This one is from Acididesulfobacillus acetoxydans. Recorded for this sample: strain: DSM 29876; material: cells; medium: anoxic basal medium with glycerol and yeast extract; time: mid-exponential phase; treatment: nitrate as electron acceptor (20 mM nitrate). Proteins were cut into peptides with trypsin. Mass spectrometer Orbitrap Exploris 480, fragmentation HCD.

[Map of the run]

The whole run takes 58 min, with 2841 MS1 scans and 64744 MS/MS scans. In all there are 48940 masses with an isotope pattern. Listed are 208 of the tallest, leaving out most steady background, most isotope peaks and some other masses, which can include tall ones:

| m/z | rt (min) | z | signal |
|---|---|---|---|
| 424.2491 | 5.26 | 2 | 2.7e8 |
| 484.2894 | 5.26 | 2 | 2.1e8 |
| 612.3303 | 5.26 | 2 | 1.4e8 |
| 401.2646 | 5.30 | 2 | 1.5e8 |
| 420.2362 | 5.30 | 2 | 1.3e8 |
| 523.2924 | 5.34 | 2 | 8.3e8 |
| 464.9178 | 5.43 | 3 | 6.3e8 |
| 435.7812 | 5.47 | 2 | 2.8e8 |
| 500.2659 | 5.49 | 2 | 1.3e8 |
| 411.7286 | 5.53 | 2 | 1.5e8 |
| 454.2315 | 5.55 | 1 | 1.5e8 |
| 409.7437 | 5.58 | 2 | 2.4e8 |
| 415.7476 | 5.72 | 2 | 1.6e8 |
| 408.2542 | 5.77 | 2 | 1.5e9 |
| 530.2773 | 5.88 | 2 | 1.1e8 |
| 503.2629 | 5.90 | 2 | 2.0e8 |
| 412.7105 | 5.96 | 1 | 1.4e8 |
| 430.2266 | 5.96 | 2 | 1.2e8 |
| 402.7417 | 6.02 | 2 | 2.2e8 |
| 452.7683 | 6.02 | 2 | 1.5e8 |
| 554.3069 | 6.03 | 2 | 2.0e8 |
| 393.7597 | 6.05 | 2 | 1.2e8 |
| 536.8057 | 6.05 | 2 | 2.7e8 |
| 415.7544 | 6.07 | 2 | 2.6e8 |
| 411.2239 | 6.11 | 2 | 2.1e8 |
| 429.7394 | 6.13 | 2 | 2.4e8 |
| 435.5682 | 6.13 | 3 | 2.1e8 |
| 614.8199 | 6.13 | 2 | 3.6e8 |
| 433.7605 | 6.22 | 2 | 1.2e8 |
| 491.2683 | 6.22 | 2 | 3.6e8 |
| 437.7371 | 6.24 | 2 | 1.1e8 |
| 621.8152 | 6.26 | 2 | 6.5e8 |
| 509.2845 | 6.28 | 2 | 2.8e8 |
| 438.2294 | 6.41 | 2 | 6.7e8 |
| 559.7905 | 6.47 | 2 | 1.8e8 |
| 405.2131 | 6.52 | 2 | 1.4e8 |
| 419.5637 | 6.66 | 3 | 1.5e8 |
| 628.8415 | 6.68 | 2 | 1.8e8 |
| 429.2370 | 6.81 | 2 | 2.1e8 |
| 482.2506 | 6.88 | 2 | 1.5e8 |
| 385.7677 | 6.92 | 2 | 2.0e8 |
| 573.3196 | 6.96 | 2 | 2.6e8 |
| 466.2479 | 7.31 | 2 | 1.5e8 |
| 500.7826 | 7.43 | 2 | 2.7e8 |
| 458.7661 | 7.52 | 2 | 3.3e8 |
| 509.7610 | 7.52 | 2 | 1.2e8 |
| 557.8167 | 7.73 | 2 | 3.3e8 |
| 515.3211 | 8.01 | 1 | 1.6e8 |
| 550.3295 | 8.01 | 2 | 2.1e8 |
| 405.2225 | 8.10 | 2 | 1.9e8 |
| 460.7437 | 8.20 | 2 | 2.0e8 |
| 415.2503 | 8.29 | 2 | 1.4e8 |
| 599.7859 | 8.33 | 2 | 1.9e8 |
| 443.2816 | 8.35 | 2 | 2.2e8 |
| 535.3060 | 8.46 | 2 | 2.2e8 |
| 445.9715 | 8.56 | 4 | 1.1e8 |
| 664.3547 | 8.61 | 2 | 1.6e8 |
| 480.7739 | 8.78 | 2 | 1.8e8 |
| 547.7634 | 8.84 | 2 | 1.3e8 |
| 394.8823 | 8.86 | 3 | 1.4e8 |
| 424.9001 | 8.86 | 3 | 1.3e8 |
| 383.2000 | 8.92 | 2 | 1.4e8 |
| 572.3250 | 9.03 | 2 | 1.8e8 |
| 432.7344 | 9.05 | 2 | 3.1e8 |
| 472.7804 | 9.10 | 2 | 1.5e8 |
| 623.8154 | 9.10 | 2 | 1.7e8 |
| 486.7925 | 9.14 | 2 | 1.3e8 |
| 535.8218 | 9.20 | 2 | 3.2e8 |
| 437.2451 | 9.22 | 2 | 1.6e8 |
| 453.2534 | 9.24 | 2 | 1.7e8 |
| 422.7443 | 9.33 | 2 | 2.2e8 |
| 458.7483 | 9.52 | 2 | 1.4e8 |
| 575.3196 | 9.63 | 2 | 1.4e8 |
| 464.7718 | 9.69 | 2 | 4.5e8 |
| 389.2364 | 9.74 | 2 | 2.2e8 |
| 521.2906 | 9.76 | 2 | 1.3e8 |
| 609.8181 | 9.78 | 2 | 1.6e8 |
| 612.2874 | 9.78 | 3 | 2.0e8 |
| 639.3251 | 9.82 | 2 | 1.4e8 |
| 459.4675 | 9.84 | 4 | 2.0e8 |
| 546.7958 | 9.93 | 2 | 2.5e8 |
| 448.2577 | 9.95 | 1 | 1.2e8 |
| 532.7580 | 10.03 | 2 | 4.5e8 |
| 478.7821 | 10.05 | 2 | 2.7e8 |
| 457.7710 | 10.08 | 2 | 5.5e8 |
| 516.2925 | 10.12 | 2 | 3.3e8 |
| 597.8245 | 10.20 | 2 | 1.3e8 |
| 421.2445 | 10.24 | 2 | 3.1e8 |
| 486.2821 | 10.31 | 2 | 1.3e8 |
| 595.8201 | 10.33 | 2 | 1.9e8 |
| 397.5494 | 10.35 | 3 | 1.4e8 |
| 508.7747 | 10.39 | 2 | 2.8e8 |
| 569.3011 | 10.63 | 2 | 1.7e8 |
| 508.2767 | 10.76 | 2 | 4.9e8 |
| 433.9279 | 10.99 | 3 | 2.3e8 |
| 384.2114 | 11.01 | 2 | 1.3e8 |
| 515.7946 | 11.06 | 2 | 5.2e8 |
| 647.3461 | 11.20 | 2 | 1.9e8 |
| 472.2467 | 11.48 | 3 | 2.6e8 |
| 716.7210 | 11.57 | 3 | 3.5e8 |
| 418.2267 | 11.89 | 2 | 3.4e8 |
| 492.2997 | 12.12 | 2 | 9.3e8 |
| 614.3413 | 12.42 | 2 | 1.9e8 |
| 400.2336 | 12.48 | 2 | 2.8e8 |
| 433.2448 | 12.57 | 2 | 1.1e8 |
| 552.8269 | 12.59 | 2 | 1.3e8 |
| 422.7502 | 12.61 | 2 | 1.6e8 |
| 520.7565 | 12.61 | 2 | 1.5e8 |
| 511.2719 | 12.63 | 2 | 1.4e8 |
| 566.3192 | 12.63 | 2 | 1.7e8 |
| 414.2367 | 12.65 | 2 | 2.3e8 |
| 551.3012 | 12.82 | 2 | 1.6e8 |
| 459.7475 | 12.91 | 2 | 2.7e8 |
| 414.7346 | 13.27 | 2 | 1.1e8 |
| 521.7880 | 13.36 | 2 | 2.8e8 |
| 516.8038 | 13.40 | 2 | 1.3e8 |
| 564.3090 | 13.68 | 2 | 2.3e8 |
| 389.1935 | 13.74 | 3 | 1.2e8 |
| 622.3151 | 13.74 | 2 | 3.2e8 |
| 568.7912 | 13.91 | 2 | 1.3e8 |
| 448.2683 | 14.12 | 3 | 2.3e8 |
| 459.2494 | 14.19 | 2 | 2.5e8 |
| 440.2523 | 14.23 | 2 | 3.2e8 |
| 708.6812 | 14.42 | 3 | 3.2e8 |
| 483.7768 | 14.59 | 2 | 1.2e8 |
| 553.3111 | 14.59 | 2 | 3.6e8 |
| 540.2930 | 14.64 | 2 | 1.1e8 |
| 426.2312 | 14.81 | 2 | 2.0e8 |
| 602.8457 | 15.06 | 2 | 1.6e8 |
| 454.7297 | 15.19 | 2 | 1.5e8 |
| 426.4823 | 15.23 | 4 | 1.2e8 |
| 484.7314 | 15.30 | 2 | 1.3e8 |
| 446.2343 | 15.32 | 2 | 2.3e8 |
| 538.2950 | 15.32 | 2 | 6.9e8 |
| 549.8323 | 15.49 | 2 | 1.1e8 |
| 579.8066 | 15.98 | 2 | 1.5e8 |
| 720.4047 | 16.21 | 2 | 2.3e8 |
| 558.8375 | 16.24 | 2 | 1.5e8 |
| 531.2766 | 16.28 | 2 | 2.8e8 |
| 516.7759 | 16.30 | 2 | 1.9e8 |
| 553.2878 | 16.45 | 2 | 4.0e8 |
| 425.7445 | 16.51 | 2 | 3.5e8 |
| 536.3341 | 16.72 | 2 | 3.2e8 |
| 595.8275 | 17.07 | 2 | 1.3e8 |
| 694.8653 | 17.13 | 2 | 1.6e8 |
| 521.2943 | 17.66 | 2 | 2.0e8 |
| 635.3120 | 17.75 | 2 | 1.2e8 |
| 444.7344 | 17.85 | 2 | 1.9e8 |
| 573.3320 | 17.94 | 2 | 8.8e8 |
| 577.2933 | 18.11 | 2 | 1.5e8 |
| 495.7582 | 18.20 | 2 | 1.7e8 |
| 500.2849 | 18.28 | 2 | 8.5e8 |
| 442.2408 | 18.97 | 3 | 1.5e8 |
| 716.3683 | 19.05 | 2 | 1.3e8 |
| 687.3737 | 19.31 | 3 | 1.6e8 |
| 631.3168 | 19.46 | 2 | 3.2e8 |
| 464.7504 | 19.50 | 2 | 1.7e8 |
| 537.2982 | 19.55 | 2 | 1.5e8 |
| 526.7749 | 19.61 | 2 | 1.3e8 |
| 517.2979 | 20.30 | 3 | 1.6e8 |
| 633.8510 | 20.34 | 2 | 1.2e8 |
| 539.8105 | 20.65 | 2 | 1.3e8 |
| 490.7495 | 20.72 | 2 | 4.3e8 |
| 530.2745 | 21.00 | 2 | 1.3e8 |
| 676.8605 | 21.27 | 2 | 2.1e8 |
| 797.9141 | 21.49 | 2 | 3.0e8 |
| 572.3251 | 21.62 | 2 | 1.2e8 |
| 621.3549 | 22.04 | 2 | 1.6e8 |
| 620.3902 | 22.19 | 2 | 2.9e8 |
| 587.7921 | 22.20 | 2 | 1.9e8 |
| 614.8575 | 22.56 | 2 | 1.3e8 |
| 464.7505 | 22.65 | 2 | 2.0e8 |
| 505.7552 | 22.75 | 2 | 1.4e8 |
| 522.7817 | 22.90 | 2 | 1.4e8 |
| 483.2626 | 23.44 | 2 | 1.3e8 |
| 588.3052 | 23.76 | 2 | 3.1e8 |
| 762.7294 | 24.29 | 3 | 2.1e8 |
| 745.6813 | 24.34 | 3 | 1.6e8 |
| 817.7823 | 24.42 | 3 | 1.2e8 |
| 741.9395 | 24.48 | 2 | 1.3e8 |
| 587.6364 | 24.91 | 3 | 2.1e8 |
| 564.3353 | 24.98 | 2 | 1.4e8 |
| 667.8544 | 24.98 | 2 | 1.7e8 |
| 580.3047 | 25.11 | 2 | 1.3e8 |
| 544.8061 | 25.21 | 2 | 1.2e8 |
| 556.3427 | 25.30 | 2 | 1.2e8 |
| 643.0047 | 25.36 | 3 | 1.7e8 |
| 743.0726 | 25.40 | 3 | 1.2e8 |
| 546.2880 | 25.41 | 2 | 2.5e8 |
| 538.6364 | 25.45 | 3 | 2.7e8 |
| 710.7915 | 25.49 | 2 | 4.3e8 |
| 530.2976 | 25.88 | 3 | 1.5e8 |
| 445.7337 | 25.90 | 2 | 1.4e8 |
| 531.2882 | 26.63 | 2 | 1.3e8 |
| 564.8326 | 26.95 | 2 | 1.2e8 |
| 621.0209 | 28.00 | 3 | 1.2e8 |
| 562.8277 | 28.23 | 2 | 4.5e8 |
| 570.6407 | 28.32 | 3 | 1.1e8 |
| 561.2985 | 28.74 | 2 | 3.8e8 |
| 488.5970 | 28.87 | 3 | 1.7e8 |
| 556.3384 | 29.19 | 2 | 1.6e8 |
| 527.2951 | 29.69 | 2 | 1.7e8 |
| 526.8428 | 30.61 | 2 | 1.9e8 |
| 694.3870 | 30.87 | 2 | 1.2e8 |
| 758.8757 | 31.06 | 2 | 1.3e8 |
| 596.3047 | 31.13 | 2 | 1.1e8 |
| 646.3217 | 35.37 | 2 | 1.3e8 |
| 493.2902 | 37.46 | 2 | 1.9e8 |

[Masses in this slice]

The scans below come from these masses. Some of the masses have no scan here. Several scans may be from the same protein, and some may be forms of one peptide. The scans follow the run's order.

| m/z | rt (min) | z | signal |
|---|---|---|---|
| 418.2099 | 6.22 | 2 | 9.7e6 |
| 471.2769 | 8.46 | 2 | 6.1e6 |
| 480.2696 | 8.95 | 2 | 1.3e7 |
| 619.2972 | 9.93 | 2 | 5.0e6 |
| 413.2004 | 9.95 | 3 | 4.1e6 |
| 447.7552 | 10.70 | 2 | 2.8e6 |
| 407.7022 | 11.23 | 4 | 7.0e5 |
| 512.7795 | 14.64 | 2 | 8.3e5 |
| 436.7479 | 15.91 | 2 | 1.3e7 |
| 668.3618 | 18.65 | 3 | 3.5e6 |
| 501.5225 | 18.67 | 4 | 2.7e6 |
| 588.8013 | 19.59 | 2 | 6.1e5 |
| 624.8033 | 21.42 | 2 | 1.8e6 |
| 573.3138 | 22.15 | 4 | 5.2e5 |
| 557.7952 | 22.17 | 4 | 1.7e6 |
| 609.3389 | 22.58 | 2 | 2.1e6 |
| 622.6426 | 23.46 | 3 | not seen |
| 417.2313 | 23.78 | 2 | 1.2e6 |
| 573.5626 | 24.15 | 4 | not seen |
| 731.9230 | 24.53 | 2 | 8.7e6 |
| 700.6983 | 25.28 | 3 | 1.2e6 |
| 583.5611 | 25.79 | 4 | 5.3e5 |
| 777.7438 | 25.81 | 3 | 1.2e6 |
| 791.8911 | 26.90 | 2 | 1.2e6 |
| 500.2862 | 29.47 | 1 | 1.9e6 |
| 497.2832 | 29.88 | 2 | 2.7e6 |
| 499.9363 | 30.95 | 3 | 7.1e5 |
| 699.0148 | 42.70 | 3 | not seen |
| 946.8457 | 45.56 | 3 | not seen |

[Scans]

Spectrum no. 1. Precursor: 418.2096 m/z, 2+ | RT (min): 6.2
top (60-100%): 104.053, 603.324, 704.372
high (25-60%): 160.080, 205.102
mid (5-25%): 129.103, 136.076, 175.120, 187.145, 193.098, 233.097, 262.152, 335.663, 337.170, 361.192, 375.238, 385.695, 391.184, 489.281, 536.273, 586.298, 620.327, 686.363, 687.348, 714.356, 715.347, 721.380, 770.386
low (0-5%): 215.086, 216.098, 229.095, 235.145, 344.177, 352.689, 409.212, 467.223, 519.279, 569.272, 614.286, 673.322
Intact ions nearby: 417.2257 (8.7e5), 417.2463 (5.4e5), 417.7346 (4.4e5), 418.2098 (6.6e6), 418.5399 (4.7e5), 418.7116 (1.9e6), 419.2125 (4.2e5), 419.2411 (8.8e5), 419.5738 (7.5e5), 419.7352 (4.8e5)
Proposed peptides:
  MTNNLSR | high
Protein: FlxA-like protein (DEACI_2792, A0A8S0Y4X2)
Peak annotations: y1 (175.12) | y2 (262.15) | y3 (375.24) | y4 (489.28) | y5 (603.32) | y6 (704.37) | y6^2 (352.69) | b2 (233.10) | y5-17 (586.30) | y6-18 (686.36) | y6-17 (687.35) | y6-17^2 (344.18) | b2-18 (215.09) | a2 (205.10) | int TN (216.10) | int NN (229.10) | imm(M) (104.05)

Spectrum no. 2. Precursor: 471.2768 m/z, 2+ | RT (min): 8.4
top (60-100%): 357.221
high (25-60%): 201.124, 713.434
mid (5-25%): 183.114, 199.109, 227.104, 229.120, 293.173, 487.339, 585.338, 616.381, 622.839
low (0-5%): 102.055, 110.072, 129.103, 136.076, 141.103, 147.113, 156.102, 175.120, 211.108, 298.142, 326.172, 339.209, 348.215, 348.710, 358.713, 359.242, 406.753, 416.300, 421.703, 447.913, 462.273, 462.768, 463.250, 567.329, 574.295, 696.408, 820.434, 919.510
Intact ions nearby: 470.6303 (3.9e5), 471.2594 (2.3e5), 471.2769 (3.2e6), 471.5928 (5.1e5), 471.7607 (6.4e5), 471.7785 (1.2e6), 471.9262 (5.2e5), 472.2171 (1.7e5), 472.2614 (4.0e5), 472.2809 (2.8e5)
Proposed peptides:
  DLPDVVRK | fairly high
Protein: DNA polymerase III PolC-type (polC, A0A8S0VY32)
Peak annotations: y1 (147.11) | y5 (616.38) | y6 (713.43) | y6^2 (357.22) | b2 (229.12) | b3 (326.17) | y1-18 (129.10) | y6-17 (696.41) | y6-18^2 (348.22) | y6-17^2 (348.71) | b2-18 (211.11) | a2 (201.12) | precursor-18^2 (462.27) | precursor-17^2 (462.77) | int PDVVR (567.33)

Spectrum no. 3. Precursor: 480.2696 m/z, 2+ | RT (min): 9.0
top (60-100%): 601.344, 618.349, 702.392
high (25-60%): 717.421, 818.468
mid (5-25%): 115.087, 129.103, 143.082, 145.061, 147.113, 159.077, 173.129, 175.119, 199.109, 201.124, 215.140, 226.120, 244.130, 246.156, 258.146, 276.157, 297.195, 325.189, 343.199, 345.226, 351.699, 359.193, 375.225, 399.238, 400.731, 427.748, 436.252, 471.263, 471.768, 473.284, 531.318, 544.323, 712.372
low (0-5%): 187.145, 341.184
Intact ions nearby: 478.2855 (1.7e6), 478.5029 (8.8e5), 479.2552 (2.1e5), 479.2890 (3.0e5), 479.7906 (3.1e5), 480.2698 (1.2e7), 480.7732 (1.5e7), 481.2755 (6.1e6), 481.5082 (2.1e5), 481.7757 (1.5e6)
Proposed peptides:
  SGLTGAQVAR | high
Protein: Neutral zinc metallopeptidase (DEACI_0831, A0A8S0X6R1)
Peak annotations: y1 (175.12) | y2 (246.16) | y3 (345.23) | y4 (473.28) | y5 (544.32) | y6 (601.34) | y7 (702.39) | y7^2 (351.70) | b2 (145.06) | b3 (258.15) | b4 (359.19) | y8-18^2 (399.24) | y9-18^2 (427.75) | b4-18 (341.18) | precursor-18^2 (471.26) | int TG (159.08) | int LT-28 (187.15) | int LT (215.14)
Probably co-isolated: AATVSGVVEK/2 at m/z 480.77, with b2 (143.08) | y1 (147.11) | b3 (244.13) | y2 (276.16) | b4 (343.20) | y3 (375.23) | y5 (531.32) | y6 (618.35) | y7 (717.42) | y8 (818.47)

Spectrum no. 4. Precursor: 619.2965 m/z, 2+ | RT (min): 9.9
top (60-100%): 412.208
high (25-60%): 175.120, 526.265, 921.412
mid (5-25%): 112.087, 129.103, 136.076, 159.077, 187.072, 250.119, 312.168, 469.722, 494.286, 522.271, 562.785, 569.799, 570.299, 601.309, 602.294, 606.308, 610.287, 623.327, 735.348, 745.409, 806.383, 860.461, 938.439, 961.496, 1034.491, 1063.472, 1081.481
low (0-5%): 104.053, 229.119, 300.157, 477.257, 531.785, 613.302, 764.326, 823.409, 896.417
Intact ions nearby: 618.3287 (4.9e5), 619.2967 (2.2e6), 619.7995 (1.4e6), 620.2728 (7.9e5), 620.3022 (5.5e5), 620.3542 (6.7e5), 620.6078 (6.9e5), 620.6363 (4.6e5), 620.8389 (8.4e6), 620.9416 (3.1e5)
Proposed peptides:
  GEIDAEEYRR | high
Protein: SHOCT domain protein (DEACI_1590, A0A8S0Y357)
Peak annotations: y1 (175.12) | y3 (494.29) | y4 (623.33) | y6 (823.41) | y6^2 (412.21) | y7 (938.44) | y7^2 (469.72) | y8^2 (526.27) | b2 (187.07) | b3 (300.16) | b9 (1063.47) | y3-17 (477.26) | y4-17 (606.31) | y5-17 (735.35) | y6-17 (806.38) | y7-17 (921.41) | y8-17 (1034.49) | a2 (159.08) | precursor-18^2 (610.29) | int ID (229.12) | imm(R-17) (112.09) | imm(Y) (136.08)

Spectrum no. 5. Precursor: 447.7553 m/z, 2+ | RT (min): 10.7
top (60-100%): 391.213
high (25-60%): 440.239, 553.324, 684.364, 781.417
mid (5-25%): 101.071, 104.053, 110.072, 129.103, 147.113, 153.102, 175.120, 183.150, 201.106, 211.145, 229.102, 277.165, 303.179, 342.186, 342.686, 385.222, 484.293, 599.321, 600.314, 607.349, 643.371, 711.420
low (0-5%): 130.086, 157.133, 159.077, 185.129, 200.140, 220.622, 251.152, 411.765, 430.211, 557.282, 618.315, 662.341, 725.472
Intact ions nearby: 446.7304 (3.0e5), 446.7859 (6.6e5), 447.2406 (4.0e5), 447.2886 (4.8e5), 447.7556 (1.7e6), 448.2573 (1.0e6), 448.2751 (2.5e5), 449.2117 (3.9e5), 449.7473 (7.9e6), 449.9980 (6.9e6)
Proposed peptides:
  LPMIHGAR | high
Protein: Putative tRNA (cytidine(34)-2'-O)-methyltransferase (DEACI_1967, A0A8S0X005)
Peak annotations: y1 (175.12) | y3 (303.18) | y4 (440.24) | y4^2 (220.62) | y5 (553.32) | y5^2 (277.17) | y6 (684.36) | y6^2 (342.69) | y7 (781.42) | y7^2 (391.21) | b2 (211.15) | b3 (342.19) | a2 (183.15) | int PM-28 (201.11) | int PM (229.10) | int IH (251.15) | imm(M) (104.05) | imm(H) (110.07)

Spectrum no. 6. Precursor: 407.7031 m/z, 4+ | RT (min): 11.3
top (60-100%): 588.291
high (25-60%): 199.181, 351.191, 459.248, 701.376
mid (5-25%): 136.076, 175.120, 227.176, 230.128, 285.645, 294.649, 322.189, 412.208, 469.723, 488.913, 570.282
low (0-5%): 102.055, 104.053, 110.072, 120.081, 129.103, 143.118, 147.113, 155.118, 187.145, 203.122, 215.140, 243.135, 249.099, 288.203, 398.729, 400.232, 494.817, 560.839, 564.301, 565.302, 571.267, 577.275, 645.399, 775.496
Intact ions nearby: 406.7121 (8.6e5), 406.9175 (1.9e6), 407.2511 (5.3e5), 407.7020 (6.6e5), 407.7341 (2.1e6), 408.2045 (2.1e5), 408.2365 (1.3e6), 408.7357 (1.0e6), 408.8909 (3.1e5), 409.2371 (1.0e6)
Against scan 4, this peptide measures about 390.20 Da heavier. The peaks in common include scan 4's y1, y6^2 and y7^2. Moved by the same mass: scan 4's b2 to 577.28 (b5 here).
Proposed peptides:
  YARGEIDAEEYRR | fairly high
Protein: SHOCT domain protein (DEACI_1590, A0A8S0Y357)
Peak annotations: y1 (175.12) | y6^2 (412.21) | y7^2 (469.72) | y12^3 (488.91) | b5 (577.28) | imm(E) (102.06) | imm(Y) (136.08)

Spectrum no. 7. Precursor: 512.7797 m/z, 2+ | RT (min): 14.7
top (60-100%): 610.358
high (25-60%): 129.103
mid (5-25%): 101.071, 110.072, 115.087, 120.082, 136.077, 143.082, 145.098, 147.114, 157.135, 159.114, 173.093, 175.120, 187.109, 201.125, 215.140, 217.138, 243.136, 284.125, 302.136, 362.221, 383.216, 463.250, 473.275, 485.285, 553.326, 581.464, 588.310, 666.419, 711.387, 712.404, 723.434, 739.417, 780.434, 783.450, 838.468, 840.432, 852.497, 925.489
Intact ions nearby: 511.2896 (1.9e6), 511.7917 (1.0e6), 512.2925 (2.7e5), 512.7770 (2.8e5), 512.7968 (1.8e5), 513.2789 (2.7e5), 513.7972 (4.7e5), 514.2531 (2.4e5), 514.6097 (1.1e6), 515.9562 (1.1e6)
Proposed peptides:
  VSDLGGIAHR | fairly high
Protein: 6-phosphogluconate dehydrogenase C-terminal domain-like (DEACI_0552, A0A8S0W1U4)
Peak annotations: y1 (175.12) | y3 (383.22) | y5 (553.33) | y6 (610.36) | y7 (723.43) | y7^2 (362.22) | y8 (838.47) | y9 (925.49) | y9^2 (463.25) | b2 (187.11) | b3 (302.14) | b3-18 (284.13) | a2 (159.11) | imm(H) (110.07)

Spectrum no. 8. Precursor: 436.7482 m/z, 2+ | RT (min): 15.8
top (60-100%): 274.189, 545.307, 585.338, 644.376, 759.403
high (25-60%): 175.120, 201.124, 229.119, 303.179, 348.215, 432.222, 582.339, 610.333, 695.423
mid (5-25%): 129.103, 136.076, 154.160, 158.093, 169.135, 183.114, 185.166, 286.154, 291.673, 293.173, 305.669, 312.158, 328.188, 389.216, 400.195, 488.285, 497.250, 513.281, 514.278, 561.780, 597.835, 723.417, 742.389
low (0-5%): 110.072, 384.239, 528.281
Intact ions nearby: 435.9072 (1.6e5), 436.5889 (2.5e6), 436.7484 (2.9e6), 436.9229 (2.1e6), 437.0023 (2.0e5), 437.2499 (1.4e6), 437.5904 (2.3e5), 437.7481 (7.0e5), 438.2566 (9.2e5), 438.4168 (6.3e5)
Proposed peptides:
  LDVLEQR | high
Protein: Asparagine--tRNA ligase (asnS, A0A8S0VW59)
Peak annotations: y1 (175.12) | y2 (303.18) | y3 (432.22) | y4 (545.31) | y5 (644.38) | y6 (759.40) | b2 (229.12) | b3 (328.19) | y1-17 (158.09) | y2-17 (286.15) | y4-17 (528.28) | a2 (201.12)
Probably co-isolated: IGGREPIPVDVR/3 at m/z 436.59, with y2 (274.19) | b4 (384.24) | y3 (389.22) | y4 (488.29) | b5 (513.28) | y5 (585.34) | b6 (610.33) | b7 (723.42)

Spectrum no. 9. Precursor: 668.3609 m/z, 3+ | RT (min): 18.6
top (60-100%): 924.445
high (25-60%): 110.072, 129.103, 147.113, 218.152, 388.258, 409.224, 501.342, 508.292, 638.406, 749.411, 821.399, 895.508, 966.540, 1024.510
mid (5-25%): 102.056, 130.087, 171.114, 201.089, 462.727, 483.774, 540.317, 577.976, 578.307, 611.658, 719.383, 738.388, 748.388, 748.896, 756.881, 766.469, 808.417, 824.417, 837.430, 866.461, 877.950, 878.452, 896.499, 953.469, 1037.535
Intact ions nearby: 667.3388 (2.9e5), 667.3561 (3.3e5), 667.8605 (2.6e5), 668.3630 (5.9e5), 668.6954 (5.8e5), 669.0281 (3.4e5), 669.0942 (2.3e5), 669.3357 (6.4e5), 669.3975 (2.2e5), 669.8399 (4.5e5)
Proposed peptides:
  VATHVTEADIAEQHIGIAK | high
Protein: 4-hydroxy-2-oxovalerate aldolase (DEACI_1575, A0A8S0WFD0)
Peak annotations: y1 (147.11) | y2 (218.15) | y4 (388.26) | y5 (501.34) | y6 (638.41) | y7 (766.47) | y8 (895.51) | y9 (966.54) | y9^2 (483.77) | y10^2 (540.32) | y14^2 (748.39) | y16^2 (866.46) | y16^3 (577.98) | y17^3 (611.66) | b2 (171.11) | b4 (409.22) | b5 (508.29) | b7 (738.39) | b9 (924.45) | b9^2 (462.73) | b10 (1037.54) | b15^2 (808.42) | y1-18 (129.10) | y1-17 (130.09) | int EA (201.09) | imm(E) (102.06) | imm(H) (110.07) | y16^3 13C (578.31) | y14^2 13C (748.90)

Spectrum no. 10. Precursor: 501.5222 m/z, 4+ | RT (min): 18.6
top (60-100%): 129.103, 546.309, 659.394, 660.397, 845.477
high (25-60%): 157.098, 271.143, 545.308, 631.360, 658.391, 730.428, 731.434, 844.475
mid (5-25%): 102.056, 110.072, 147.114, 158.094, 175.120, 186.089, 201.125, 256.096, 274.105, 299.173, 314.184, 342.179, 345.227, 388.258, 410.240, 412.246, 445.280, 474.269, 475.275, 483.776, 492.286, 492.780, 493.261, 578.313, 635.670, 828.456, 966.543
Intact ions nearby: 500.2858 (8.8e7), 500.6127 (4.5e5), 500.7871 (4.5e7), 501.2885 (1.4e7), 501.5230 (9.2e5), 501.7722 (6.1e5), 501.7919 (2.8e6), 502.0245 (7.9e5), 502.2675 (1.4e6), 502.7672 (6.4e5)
The same neutral mass as scan 9, in a different charge state and at about the same time. The peaks in common include that scan's y1, y4, y9 and y9^2.
Proposed peptides:
  VATHVTEADIAEQHIGIAK | low
Protein: 4-hydroxy-2-oxovalerate aldolase (DEACI_1575, A0A8S0WFD0), if the peptide is right
Peak annotations: y1 (147.11) | y4 (388.26) | y8^3 (299.17) | y9 (966.54) | y9^2 (483.78) | y1-18 (129.10) | y2-17 (201.13) | imm(E) (102.06) | imm(H) (110.07)
Probably co-isolated: GVNALAEAVR/2 at m/z 500.28, with b2 (157.10) | y1 (175.12) | b3 (271.14) | b4 (342.18) | y3 (345.23) | y4 (474.27) | y5 (545.31) | y6 (658.39)

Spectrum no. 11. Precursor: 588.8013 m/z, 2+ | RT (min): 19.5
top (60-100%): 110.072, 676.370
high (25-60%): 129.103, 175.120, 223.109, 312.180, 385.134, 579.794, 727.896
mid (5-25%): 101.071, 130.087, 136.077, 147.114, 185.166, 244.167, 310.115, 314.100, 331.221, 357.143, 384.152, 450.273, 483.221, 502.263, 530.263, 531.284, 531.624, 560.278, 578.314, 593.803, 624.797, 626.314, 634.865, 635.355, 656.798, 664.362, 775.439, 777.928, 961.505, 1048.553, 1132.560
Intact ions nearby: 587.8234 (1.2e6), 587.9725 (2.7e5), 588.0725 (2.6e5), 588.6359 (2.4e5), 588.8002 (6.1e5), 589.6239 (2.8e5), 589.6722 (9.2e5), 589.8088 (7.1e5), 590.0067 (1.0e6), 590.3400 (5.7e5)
Proposed peptides:
  QSDAVPEFGVK | high
Protein: Nitroreductase (DEACI_2857, A0A8S0WQ45)
Peak annotations: y1 (147.11) | y4 (450.27) | y6 (676.37) | y7 (775.44) | y9 (961.51) | y1-18 (129.10) | y1-17 (130.09) | b3-17 (314.10) | b4-18 (384.15) | b4-17 (385.13) | b5-18 (483.22) | a1 (101.07) | precursor-18^2 (579.79) | int PEFGV (530.26)

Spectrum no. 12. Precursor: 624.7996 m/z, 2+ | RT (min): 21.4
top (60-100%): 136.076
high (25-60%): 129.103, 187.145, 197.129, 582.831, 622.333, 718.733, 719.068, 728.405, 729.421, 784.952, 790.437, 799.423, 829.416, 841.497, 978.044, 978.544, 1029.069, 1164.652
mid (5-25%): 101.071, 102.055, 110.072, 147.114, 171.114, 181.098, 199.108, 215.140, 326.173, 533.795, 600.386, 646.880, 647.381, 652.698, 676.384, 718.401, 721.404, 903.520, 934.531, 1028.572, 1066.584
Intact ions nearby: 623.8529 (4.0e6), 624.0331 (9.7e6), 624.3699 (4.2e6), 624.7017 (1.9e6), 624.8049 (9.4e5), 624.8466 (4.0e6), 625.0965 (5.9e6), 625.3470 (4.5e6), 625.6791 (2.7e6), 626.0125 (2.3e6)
Proposed peptides:
  AGYQTGVDFYK | low
Protein: 4-hydroxy-2-oxovalerate aldolase (DEACI_1575, A0A8S0WFD0), if the peptide is right
Peak annotations: y1 (147.11) | y7 (829.42) | y1-18 (129.10) | a2 (101.07) | imm(Y) (136.08)

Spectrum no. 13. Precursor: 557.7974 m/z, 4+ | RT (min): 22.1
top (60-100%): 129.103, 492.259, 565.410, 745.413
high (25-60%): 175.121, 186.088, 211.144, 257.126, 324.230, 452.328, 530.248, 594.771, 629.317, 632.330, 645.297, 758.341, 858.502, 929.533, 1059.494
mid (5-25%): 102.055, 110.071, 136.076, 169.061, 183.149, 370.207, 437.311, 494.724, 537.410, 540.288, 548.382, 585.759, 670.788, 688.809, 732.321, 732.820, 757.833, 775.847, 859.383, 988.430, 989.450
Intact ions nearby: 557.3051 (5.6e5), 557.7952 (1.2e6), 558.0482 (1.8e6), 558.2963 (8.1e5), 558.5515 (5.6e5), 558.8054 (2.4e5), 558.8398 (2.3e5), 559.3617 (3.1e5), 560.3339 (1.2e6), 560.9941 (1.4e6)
Proposed peptides:
  KIPILLSSSTEAETEHPYGR | high
Protein: NAD dependent epimerase/dehydratase family (DEACI_3474, A0A8S0VYI0)
Peak annotations: y1 (175.12) | y4 (492.26) | y5 (629.32) | y8^2 (494.72) | y9 (1059.49) | y9^2 (530.25) | y10^2 (594.77) | y11^2 (645.30) | y12^2 (688.81) | y13^2 (732.32) | y14^2 (775.85) | b4 (452.33) | b5 (565.41) | y10-18^2 (585.76) | b5-17 (548.38) | int IP-28 (183.15) | int IP (211.14) | int IPI (324.23) | int IPIL (437.31) | imm(E) (102.06) | imm(H) (110.07) | imm(Y) (136.08) | y13^2 13C (732.82)
Probably co-isolated: GQAIIAEIDGK/2 at m/z 557.81, with b2 (186.09) | b3 (257.13) | b4 (370.21) | y6 (632.33) | y7 (745.41) | y8 (858.50) | y9 (929.53)

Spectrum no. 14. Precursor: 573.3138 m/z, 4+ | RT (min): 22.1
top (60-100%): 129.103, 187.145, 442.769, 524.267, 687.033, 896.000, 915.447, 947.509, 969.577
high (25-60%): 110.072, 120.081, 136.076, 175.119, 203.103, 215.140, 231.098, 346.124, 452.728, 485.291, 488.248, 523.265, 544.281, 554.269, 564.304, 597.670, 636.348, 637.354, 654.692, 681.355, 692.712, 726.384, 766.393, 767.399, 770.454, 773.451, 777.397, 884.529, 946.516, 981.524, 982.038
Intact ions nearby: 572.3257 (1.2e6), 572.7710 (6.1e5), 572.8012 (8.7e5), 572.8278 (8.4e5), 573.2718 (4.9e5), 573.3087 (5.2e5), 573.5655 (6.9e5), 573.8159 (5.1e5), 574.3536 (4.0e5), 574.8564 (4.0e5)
Proposed peptides:
  ITNGNGGSHVRIDPVDILKER | fairly high
Protein: SHOCT domain protein (DEACI_1590, A0A8S0Y357)
Peak annotations: y1 (175.12) | y6 (773.45) | y8 (969.58) | y8^2 (485.29) | y16^2 (896.00) | y16^3 (597.67) | y18^2 (981.52) | y18^3 (654.69) | y19^3 (692.71) | y20^3 (726.38) | b2 (215.14) | a2 (187.15) | imm(H) (110.07)

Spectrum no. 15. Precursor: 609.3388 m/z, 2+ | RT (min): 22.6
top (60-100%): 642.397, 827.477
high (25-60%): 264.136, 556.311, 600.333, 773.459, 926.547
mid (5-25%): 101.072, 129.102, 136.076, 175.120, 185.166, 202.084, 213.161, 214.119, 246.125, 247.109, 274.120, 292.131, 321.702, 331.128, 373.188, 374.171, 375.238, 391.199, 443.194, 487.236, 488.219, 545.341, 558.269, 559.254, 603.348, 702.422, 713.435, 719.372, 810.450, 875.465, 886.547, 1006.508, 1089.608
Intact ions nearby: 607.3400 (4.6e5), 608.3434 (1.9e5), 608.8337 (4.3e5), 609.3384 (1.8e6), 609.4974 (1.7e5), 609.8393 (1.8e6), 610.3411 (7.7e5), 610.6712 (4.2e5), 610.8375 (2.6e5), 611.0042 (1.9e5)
Proposed peptides:
  QYVNAPGLSLR | high
Protein: 6-phosphogluconate dehydrogenase C-terminal domain-like (DEACI_0552, A0A8S0W1U4)
Peak annotations: y1 (175.12) | y3 (375.24) | y5 (545.34) | y6 (642.40) | y6^2 (321.70) | y7 (713.44) | y8 (827.48) | y9 (926.55) | y10 (1089.61) | b2 (292.13) | b3 (391.20) | y8-17 (810.45) | b2-18 (274.12) | b3-18 (373.19) | b3-17 (374.17) | b4-18 (487.24) | b4-17 (488.22) | b5-18 (558.27) | b5-17 (559.25) | a1 (101.07) | a2 (264.14) | precursor-18^2 (600.33) | int VN (214.12) | imm(Y) (136.08)
Probably co-isolated: SGGEIAVIDTVR/2 at m/z 608.83, with b3 (202.08) | b4 (331.13) | y5 (603.35) | y6 (702.42) | y7 (773.46)

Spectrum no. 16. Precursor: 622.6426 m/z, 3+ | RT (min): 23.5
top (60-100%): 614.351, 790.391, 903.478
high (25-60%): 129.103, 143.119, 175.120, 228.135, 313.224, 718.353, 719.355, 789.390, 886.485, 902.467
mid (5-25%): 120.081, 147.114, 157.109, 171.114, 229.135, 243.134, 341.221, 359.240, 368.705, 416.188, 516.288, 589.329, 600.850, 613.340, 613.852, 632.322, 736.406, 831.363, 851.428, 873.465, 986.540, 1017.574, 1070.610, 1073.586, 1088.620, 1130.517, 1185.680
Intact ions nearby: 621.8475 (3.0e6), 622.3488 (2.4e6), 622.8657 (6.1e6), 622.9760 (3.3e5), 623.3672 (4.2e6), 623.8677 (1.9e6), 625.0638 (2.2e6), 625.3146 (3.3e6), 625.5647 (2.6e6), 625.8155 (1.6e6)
Proposed peptides: no peptide assigned
Seems to contain ions of: RALMTALEIAR/2 at m/z 622.86, with y1 (175.12) | y3 (359.24) | b8 (886.49) | y9 (1017.57) | b10 (1070.61) | y10 (1088.62)

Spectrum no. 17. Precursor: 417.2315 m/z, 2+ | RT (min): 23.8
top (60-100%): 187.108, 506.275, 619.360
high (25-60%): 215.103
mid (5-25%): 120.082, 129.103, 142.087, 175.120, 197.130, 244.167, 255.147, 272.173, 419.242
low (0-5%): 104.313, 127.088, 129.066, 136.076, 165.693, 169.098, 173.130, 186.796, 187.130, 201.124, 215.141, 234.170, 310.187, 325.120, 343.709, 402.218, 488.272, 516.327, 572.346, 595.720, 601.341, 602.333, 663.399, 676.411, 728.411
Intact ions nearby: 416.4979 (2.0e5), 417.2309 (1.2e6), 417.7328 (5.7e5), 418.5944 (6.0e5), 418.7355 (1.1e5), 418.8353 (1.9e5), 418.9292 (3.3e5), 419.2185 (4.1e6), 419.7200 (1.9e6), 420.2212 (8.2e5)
Proposed peptides:
  DVISFPR | high
Protein: Asparagine--tRNA ligase (asnS, A0A8S0VW59)
Peak annotations: y1 (175.12) | y2 (272.17) | y3 (419.24) | y4 (506.28) | y5 (619.36) | y5^2 (310.19) | b2 (215.10) | y2-17 (255.15) | y3-17 (402.22) | y5-17 (602.33) | a2 (187.11) | int IS-28 (173.13) | int IS (201.12) | imm(F) (120.08)

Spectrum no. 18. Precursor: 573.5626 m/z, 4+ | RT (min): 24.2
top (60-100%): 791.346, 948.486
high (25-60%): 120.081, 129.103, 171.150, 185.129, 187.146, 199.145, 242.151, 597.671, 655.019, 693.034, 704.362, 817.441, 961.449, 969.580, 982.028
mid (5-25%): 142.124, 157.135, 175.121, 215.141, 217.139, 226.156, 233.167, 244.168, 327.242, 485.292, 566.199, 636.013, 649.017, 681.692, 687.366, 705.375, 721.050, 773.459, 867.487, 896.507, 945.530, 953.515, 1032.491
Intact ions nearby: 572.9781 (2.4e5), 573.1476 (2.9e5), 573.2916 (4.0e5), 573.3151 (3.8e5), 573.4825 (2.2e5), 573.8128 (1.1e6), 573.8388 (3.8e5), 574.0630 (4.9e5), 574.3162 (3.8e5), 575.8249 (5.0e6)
Relative to scan 14, the neutral mass is about 1.00 Da heavier. The peaks in common include that scan's b2, y1, y6, y8, y8^2 and y16^3. Shifted by that mass, divided by the ion's charge: scan 14's y18^2 to 982.03, y18^3 to 655.02, y19^3 to 693.03.
Proposed peptides:
  ITNGN(deam)GGSHVRIDPVDILKER | medium
Protein: SHOCT domain protein (DEACI_1590, A0A8S0Y357), if the peptide is right
Peak annotations: y1 (175.12) | y6 (773.46) | y8 (969.58) | y8^2 (485.29) | y15^2 (867.49) | y16^3 (597.67) | y17^2 (953.52) | y17^3 (636.01) | y18^2 (982.03) | y18^3 (655.02) | y19^3 (693.03) | b2 (215.14) | a2 (187.15)

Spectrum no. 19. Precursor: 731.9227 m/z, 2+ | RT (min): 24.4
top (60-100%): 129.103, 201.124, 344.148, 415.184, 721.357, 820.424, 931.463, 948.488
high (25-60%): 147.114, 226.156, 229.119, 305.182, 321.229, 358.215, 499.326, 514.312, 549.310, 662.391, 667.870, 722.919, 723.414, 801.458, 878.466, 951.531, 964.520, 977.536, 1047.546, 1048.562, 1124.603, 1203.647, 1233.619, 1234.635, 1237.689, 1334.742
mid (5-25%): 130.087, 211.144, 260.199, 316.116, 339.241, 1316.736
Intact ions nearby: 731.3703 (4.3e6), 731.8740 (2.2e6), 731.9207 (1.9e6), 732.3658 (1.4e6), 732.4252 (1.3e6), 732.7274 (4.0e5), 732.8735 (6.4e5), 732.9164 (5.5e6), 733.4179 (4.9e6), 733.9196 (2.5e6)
Proposed peptides:
  KPLFVTDYPAAIK | high
Protein: Asparagine--tRNA ligase (asnS, A0A8S0VW59)
Peak annotations: y1 (147.11) | y2 (260.20) | y5 (499.33) | y6 (662.39) | y8 (878.47) | y9 (977.54) | y10 (1124.60) | y11 (1237.69) | y12 (1334.74) | y12^2 (667.87) | b2 (226.16) | b3 (339.24) | b7 (801.46) | b8 (964.52) | b11 (1203.65) | b12 (1316.74) | y1-18 (129.10) | y1-17 (130.09) | b3-18 (321.23) | precursor-18^2 (722.92) | precursor-17^2 (723.41) | int VT (201.12) | int PL (211.14) | int PLF (358.22)
Probably co-isolated: VEDAVQVGDMISAK/2 at m/z 731.37, with b2 (229.12) | y3 (305.18) | b3 (344.15) | b4 (415.18) | y5 (549.31) | y7 (721.36) | y8 (820.42) | y9 (948.49) | y12 (1233.62)

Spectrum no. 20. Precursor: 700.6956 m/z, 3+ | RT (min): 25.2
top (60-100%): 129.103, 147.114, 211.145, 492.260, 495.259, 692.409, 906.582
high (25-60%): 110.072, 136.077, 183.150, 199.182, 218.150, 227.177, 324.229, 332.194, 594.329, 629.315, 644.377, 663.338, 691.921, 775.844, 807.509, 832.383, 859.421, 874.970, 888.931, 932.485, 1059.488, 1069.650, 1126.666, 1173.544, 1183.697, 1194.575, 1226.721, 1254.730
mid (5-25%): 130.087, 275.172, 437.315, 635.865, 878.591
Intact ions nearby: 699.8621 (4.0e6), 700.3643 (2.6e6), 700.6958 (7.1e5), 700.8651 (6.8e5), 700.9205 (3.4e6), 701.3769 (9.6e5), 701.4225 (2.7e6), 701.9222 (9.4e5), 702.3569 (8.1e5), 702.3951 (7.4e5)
Against scan 13, the neutral mass is about 128.10 Da lighter. The peaks in common include scan 13's y4, y5, y9 and y14^2. Moved by the same mass: that scan's b4 to 324.23 (b3 here), b5 to 437.32 (b4 here).
Proposed peptides:
  IPILLSSSTEAETEHPYGR | fairly high
Protein: NAD dependent epimerase/dehydratase family (DEACI_3474, A0A8S0VYI0)
Peak annotations: y4 (492.26) | y5 (629.32) | y7 (859.42) | y9 (1059.49) | y14^2 (775.84) | y15^2 (832.38) | y16^2 (888.93) | b2 (211.15) | b3 (324.23) | b4 (437.32) | a2 (183.15) | imm(H) (110.07) | imm(Y) (136.08)
Probably co-isolated: LPIRDVLVYGGAK/2 at m/z 700.92, with y1 (147.11) | y2 (218.15) | y3 (275.17) | y4 (332.19) | y5 (495.26) | y6 (594.33) | b7 (807.51) | b8 (906.58) | b9 (1069.65) | b10 (1126.67) | b11 (1183.70) | b12 (1254.73)

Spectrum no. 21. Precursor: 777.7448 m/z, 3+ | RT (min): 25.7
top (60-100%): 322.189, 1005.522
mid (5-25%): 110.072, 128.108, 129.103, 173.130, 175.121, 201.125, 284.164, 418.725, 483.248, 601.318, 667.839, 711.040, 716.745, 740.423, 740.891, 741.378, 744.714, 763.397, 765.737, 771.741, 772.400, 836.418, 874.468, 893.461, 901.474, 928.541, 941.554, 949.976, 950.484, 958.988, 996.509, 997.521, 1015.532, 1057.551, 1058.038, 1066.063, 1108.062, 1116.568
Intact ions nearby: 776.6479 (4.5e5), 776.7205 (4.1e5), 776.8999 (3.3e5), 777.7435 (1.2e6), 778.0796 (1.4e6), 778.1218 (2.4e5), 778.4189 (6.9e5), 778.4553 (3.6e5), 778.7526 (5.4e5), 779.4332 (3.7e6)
Proposed peptides:
  VTTLDLNQLPRDESGRVDFR | fairly high
Protein: Asparagine--tRNA ligase (asnS, A0A8S0VW59)
Peak annotations: y1 (175.12) | y2 (322.19) | y7^2 (418.73) | y8^2 (483.25) | y15^2 (901.47) | y16^2 (958.99) | y17^2 (1015.53) | y18^2 (1066.06) | y18^3 (711.04) | y19^2 (1116.57) | b2 (201.13) | b18^2 (1005.52) | y14-17^2 (836.42) | y16-18^2 (949.98) | y16-17^2 (950.48) | y18-17^2 (1057.55) | y19-17^2 (1108.06) | b3-18 (284.16) | b18-18^2 (996.51) | a2 (173.13) | precursor-18^3 (771.74)

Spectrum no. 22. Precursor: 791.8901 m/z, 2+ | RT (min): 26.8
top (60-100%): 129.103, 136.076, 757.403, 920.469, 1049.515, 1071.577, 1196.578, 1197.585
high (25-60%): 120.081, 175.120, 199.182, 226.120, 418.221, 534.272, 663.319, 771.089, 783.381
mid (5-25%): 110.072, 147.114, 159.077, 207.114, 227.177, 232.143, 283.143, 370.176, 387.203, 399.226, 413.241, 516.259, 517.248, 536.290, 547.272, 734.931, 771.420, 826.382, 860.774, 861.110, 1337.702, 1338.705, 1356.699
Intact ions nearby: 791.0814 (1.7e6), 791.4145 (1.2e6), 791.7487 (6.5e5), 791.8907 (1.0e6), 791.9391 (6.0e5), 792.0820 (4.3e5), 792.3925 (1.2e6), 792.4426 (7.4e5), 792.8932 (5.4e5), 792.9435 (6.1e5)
Proposed peptides:
  SGNKFEYPIEWGR | high
Protein: Asparagine--tRNA ligase (asnS, A0A8S0VW59)
Peak annotations: y1 (175.12) | y2 (232.14) | y3 (418.22) | y4 (547.27) | y6 (757.40) | y7 (920.47) | y8 (1049.52) | y9 (1196.58) | b4 (387.20) | b5 (534.27) | b6 (663.32) | b7 (826.38) | b4-17 (370.18) | b5-18 (516.26) | b5-17 (517.25) | precursor-17^2 (783.38) | imm(F) (120.08) | imm(Y) (136.08) | y9 13C (1197.59)

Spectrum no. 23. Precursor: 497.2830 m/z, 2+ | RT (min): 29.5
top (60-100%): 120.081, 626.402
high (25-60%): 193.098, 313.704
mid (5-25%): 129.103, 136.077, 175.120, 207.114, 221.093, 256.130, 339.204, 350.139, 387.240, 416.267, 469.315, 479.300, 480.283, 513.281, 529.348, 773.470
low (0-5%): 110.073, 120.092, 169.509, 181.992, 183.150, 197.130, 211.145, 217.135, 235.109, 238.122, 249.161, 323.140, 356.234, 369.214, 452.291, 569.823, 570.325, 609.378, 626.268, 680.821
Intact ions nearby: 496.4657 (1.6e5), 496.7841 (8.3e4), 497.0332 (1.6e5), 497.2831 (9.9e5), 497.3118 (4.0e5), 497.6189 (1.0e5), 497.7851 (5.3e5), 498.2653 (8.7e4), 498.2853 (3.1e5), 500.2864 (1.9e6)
Proposed peptides:
  GYFPLQLR | high
Protein: Neutral zinc metallopeptidase (DEACI_0831, A0A8S0X6R1)
Peak annotations: y1 (175.12) | y3 (416.27) | y4 (529.35) | y5 (626.40) | y5^2 (313.70) | y6 (773.47) | y6^2 (387.24) | b2 (221.09) | y5-17 (609.38) | a2 (193.10) | int PL-28 (183.15) | int PL (211.15) | int PLQ (339.20) | int PLQL (452.29) | imm(F) (120.08) | imm(Y) (136.08)

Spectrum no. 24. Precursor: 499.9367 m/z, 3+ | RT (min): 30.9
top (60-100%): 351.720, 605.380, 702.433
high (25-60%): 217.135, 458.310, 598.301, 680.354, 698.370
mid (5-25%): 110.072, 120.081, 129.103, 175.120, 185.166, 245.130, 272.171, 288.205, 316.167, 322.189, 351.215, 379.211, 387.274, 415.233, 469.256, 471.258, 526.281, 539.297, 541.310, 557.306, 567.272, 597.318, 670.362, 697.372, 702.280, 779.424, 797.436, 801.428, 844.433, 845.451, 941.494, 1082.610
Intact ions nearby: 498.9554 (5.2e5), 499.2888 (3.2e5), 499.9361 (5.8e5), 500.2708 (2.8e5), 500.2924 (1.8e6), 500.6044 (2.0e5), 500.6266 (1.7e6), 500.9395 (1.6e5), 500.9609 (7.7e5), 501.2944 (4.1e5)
Proposed peptides:
  AKAAAGSPFVEFFR | high
Protein: NAD dependent epimerase/dehydratase family (DEACI_3474, A0A8S0VYI0)
Peak annotations: y1 (175.12) | y2 (322.19) | y3 (469.26) | y4 (598.30) | y5 (697.37) | y6 (844.43) | y7 (941.49) | b7 (557.31) | b9 (801.43) | b7-18 (539.30) | imm(F) (120.08)
Probably co-isolated: LGAHFATVPFAVLR/3 at m/z 500.29, with y2 (288.21) | b4 (379.21) | y3 (387.27) | y4 (458.31) | b5 (526.28) | b6 (597.32) | y5 (605.38) | b7 (698.37) | y6 (702.43) | b8 (797.44)

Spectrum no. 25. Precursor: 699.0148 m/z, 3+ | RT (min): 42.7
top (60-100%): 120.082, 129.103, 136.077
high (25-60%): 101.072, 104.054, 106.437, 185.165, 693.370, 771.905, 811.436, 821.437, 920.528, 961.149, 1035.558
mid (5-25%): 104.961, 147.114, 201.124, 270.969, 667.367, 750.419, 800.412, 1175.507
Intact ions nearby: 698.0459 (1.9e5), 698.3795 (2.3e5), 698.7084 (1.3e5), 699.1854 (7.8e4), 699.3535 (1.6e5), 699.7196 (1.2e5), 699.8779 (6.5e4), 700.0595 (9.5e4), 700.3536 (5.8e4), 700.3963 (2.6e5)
Proposed peptides:
  MVGGQEDMIVDVAYQLAQK | fairly high
Protein: 4-hydroxy-2-oxovalerate aldolase (DEACI_1575, A0A8S0WFD0)
Peak annotations: y1 (147.11) | y6 (750.42) | y8 (920.53) | y9 (1035.56) | b11 (1175.51) | y1-18 (129.10) | imm(Q) (101.07) | imm(M) (104.05) | imm(Y) (136.08)

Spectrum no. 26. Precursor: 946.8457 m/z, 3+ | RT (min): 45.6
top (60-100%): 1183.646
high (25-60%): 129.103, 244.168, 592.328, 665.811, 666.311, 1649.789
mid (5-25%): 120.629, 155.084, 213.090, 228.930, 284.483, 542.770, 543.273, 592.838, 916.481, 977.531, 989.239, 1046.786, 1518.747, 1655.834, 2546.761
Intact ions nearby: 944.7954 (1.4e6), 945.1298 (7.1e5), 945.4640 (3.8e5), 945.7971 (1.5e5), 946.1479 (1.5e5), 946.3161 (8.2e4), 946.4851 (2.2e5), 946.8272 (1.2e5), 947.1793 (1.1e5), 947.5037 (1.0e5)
Proposed peptides:
  LNDDRQTVAAMDLLVPGIGEIIGGSQR | low
Protein: Asparagine--tRNA ligase (asnS, A0A8S0VW59), if the peptide is right
Peak annotations: y9 (916.48) | y12 (1183.65) | y12^2 (592.33) | b10^2 (542.77) | b12^2 (665.81) | b15 (1655.83) | b10^2 13C (543.27) | b12^2 13C (666.31)

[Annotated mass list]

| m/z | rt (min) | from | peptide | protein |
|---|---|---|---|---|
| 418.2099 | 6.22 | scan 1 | MTNNLSR | FlxA-like protein (A0A8S0Y4X2) |
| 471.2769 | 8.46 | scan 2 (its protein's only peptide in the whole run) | DLPDVVRK | polC (rests on one peptide) |
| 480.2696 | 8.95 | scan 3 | SGLTGAQVAR | Neutral zinc metallopeptidase (A0A8S0X6R1) |
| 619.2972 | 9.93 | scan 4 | GEIDAEEYRR | SHOCT domain protein (A0A8S0Y357) |
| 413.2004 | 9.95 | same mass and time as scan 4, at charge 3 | GEIDAEEYRR | SHOCT domain protein (A0A8S0Y357) |
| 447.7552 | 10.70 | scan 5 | LPMIHGAR | Putative tRNA (cytidine(34)-2'-O)-methyltransferase (A0A8S0X005) |
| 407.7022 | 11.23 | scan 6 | YARGEIDAEEYRR | SHOCT domain protein (A0A8S0Y357) |
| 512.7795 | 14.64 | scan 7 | VSDLGGIAHR | 6-phosphogluconate dehydrogenase C-terminal domain-like (A0A8S0W1U4) |
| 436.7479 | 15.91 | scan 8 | LDVLEQR | asnS |
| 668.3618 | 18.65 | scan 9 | VATHVTEADIAEQHIGIAK | 4-hydroxy-2-oxovalerate aldolase (A0A8S0WFD0) |
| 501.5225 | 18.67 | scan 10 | VATHVTEADIAEQHIGIAK (uncertain) | 4-hydroxy-2-oxovalerate aldolase (A0A8S0WFD0), if the peptide is right |
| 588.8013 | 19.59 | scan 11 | QSDAVPEFGVK | Nitroreductase (A0A8S0WQ45) |
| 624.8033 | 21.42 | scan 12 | AGYQTGVDFYK (uncertain) | 4-hydroxy-2-oxovalerate aldolase (A0A8S0WFD0), if the peptide is right |
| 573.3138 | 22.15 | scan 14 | ITNGNGGSHVRIDPVDILKER | SHOCT domain protein (A0A8S0Y357) |
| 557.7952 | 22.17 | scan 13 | KIPILLSSSTEAETEHPYGR | NAD dependent epimerase/dehydratase family (A0A8S0VYI0) |
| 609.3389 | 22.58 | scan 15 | QYVNAPGLSLR | 6-phosphogluconate dehydrogenase C-terminal domain-like (A0A8S0W1U4) |
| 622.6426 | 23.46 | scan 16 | no label | - |
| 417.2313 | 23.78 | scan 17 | DVISFPR | asnS |
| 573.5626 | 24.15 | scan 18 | ITNGN(deam)GGSHVRIDPVDILKER (uncertain) | SHOCT domain protein (A0A8S0Y357), if the peptide is right |
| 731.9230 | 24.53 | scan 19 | KPLFVTDYPAAIK | asnS |
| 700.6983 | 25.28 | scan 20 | IPILLSSSTEAETEHPYGR | NAD dependent epimerase/dehydratase family (A0A8S0VYI0) |
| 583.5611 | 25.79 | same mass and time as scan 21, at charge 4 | VTTLDLNQLPRDESGRVDFR | asnS |
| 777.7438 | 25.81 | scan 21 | VTTLDLNQLPRDESGRVDFR | asnS |
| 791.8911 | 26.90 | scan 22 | SGNKFEYPIEWGR | asnS |
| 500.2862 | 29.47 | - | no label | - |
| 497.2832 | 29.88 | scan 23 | GYFPLQLR | Neutral zinc metallopeptidase (A0A8S0X6R1) |
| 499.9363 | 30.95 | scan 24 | AKAAAGSPFVEFFR | NAD dependent epimerase/dehydratase family (A0A8S0VYI0) |
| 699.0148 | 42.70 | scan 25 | MVGGQEDMIVDVAYQLAQK | 4-hydroxy-2-oxovalerate aldolase (A0A8S0WFD0) |
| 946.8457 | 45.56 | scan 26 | LNDDRQTVAAMDLLVPGIGEIIGGSQR (uncertain) | asnS, if the peptide is right |

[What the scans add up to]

- Scans 3 and 23: 2 peptides of Neutral zinc metallopeptidase (DEACI_0831, A0A8S0X6R1). These scans cover residues 39-48 and 110-117 of its 230 residues.
- Scans 4, 6 and 14: 3 peptides of SHOCT domain protein (DEACI_1590, A0A8S0Y357). These scans cover residues 51-84 of its 91 residues. Scan 18 may belong here too.
- Scans 7 and 15: 2 peptides of 6-phosphogluconate dehydrogenase C-terminal domain-like (DEACI_0552, A0A8S0W1U4). These scans cover residues 42-52 and 148-157 of its 285 residues.
- Scans 8, 17, 19, 21 and 22: 5 peptides of Asparagine--tRNA ligase (asnS, A0A8S0VW59). These scans cover residues 176-195, 320-332, 349-361, 397-403 and 450-456 of its 463 residues. Scan 26 may belong here too.
- Scans 9 and 25: 2 peptides of 4-hydroxy-2-oxovalerate aldolase (DEACI_1575, A0A8S0WFD0). These scans cover residues 110-128 and 317-335 of its 343 residues. Scans 10 and 12 may belong here too.
- Scans 13, 20 and 24: 3 peptides of NAD dependent epimerase/dehydratase family (DEACI_3474, A0A8S0VYI0). These scans cover residues 83-102 and 262-275 of its 377 residues.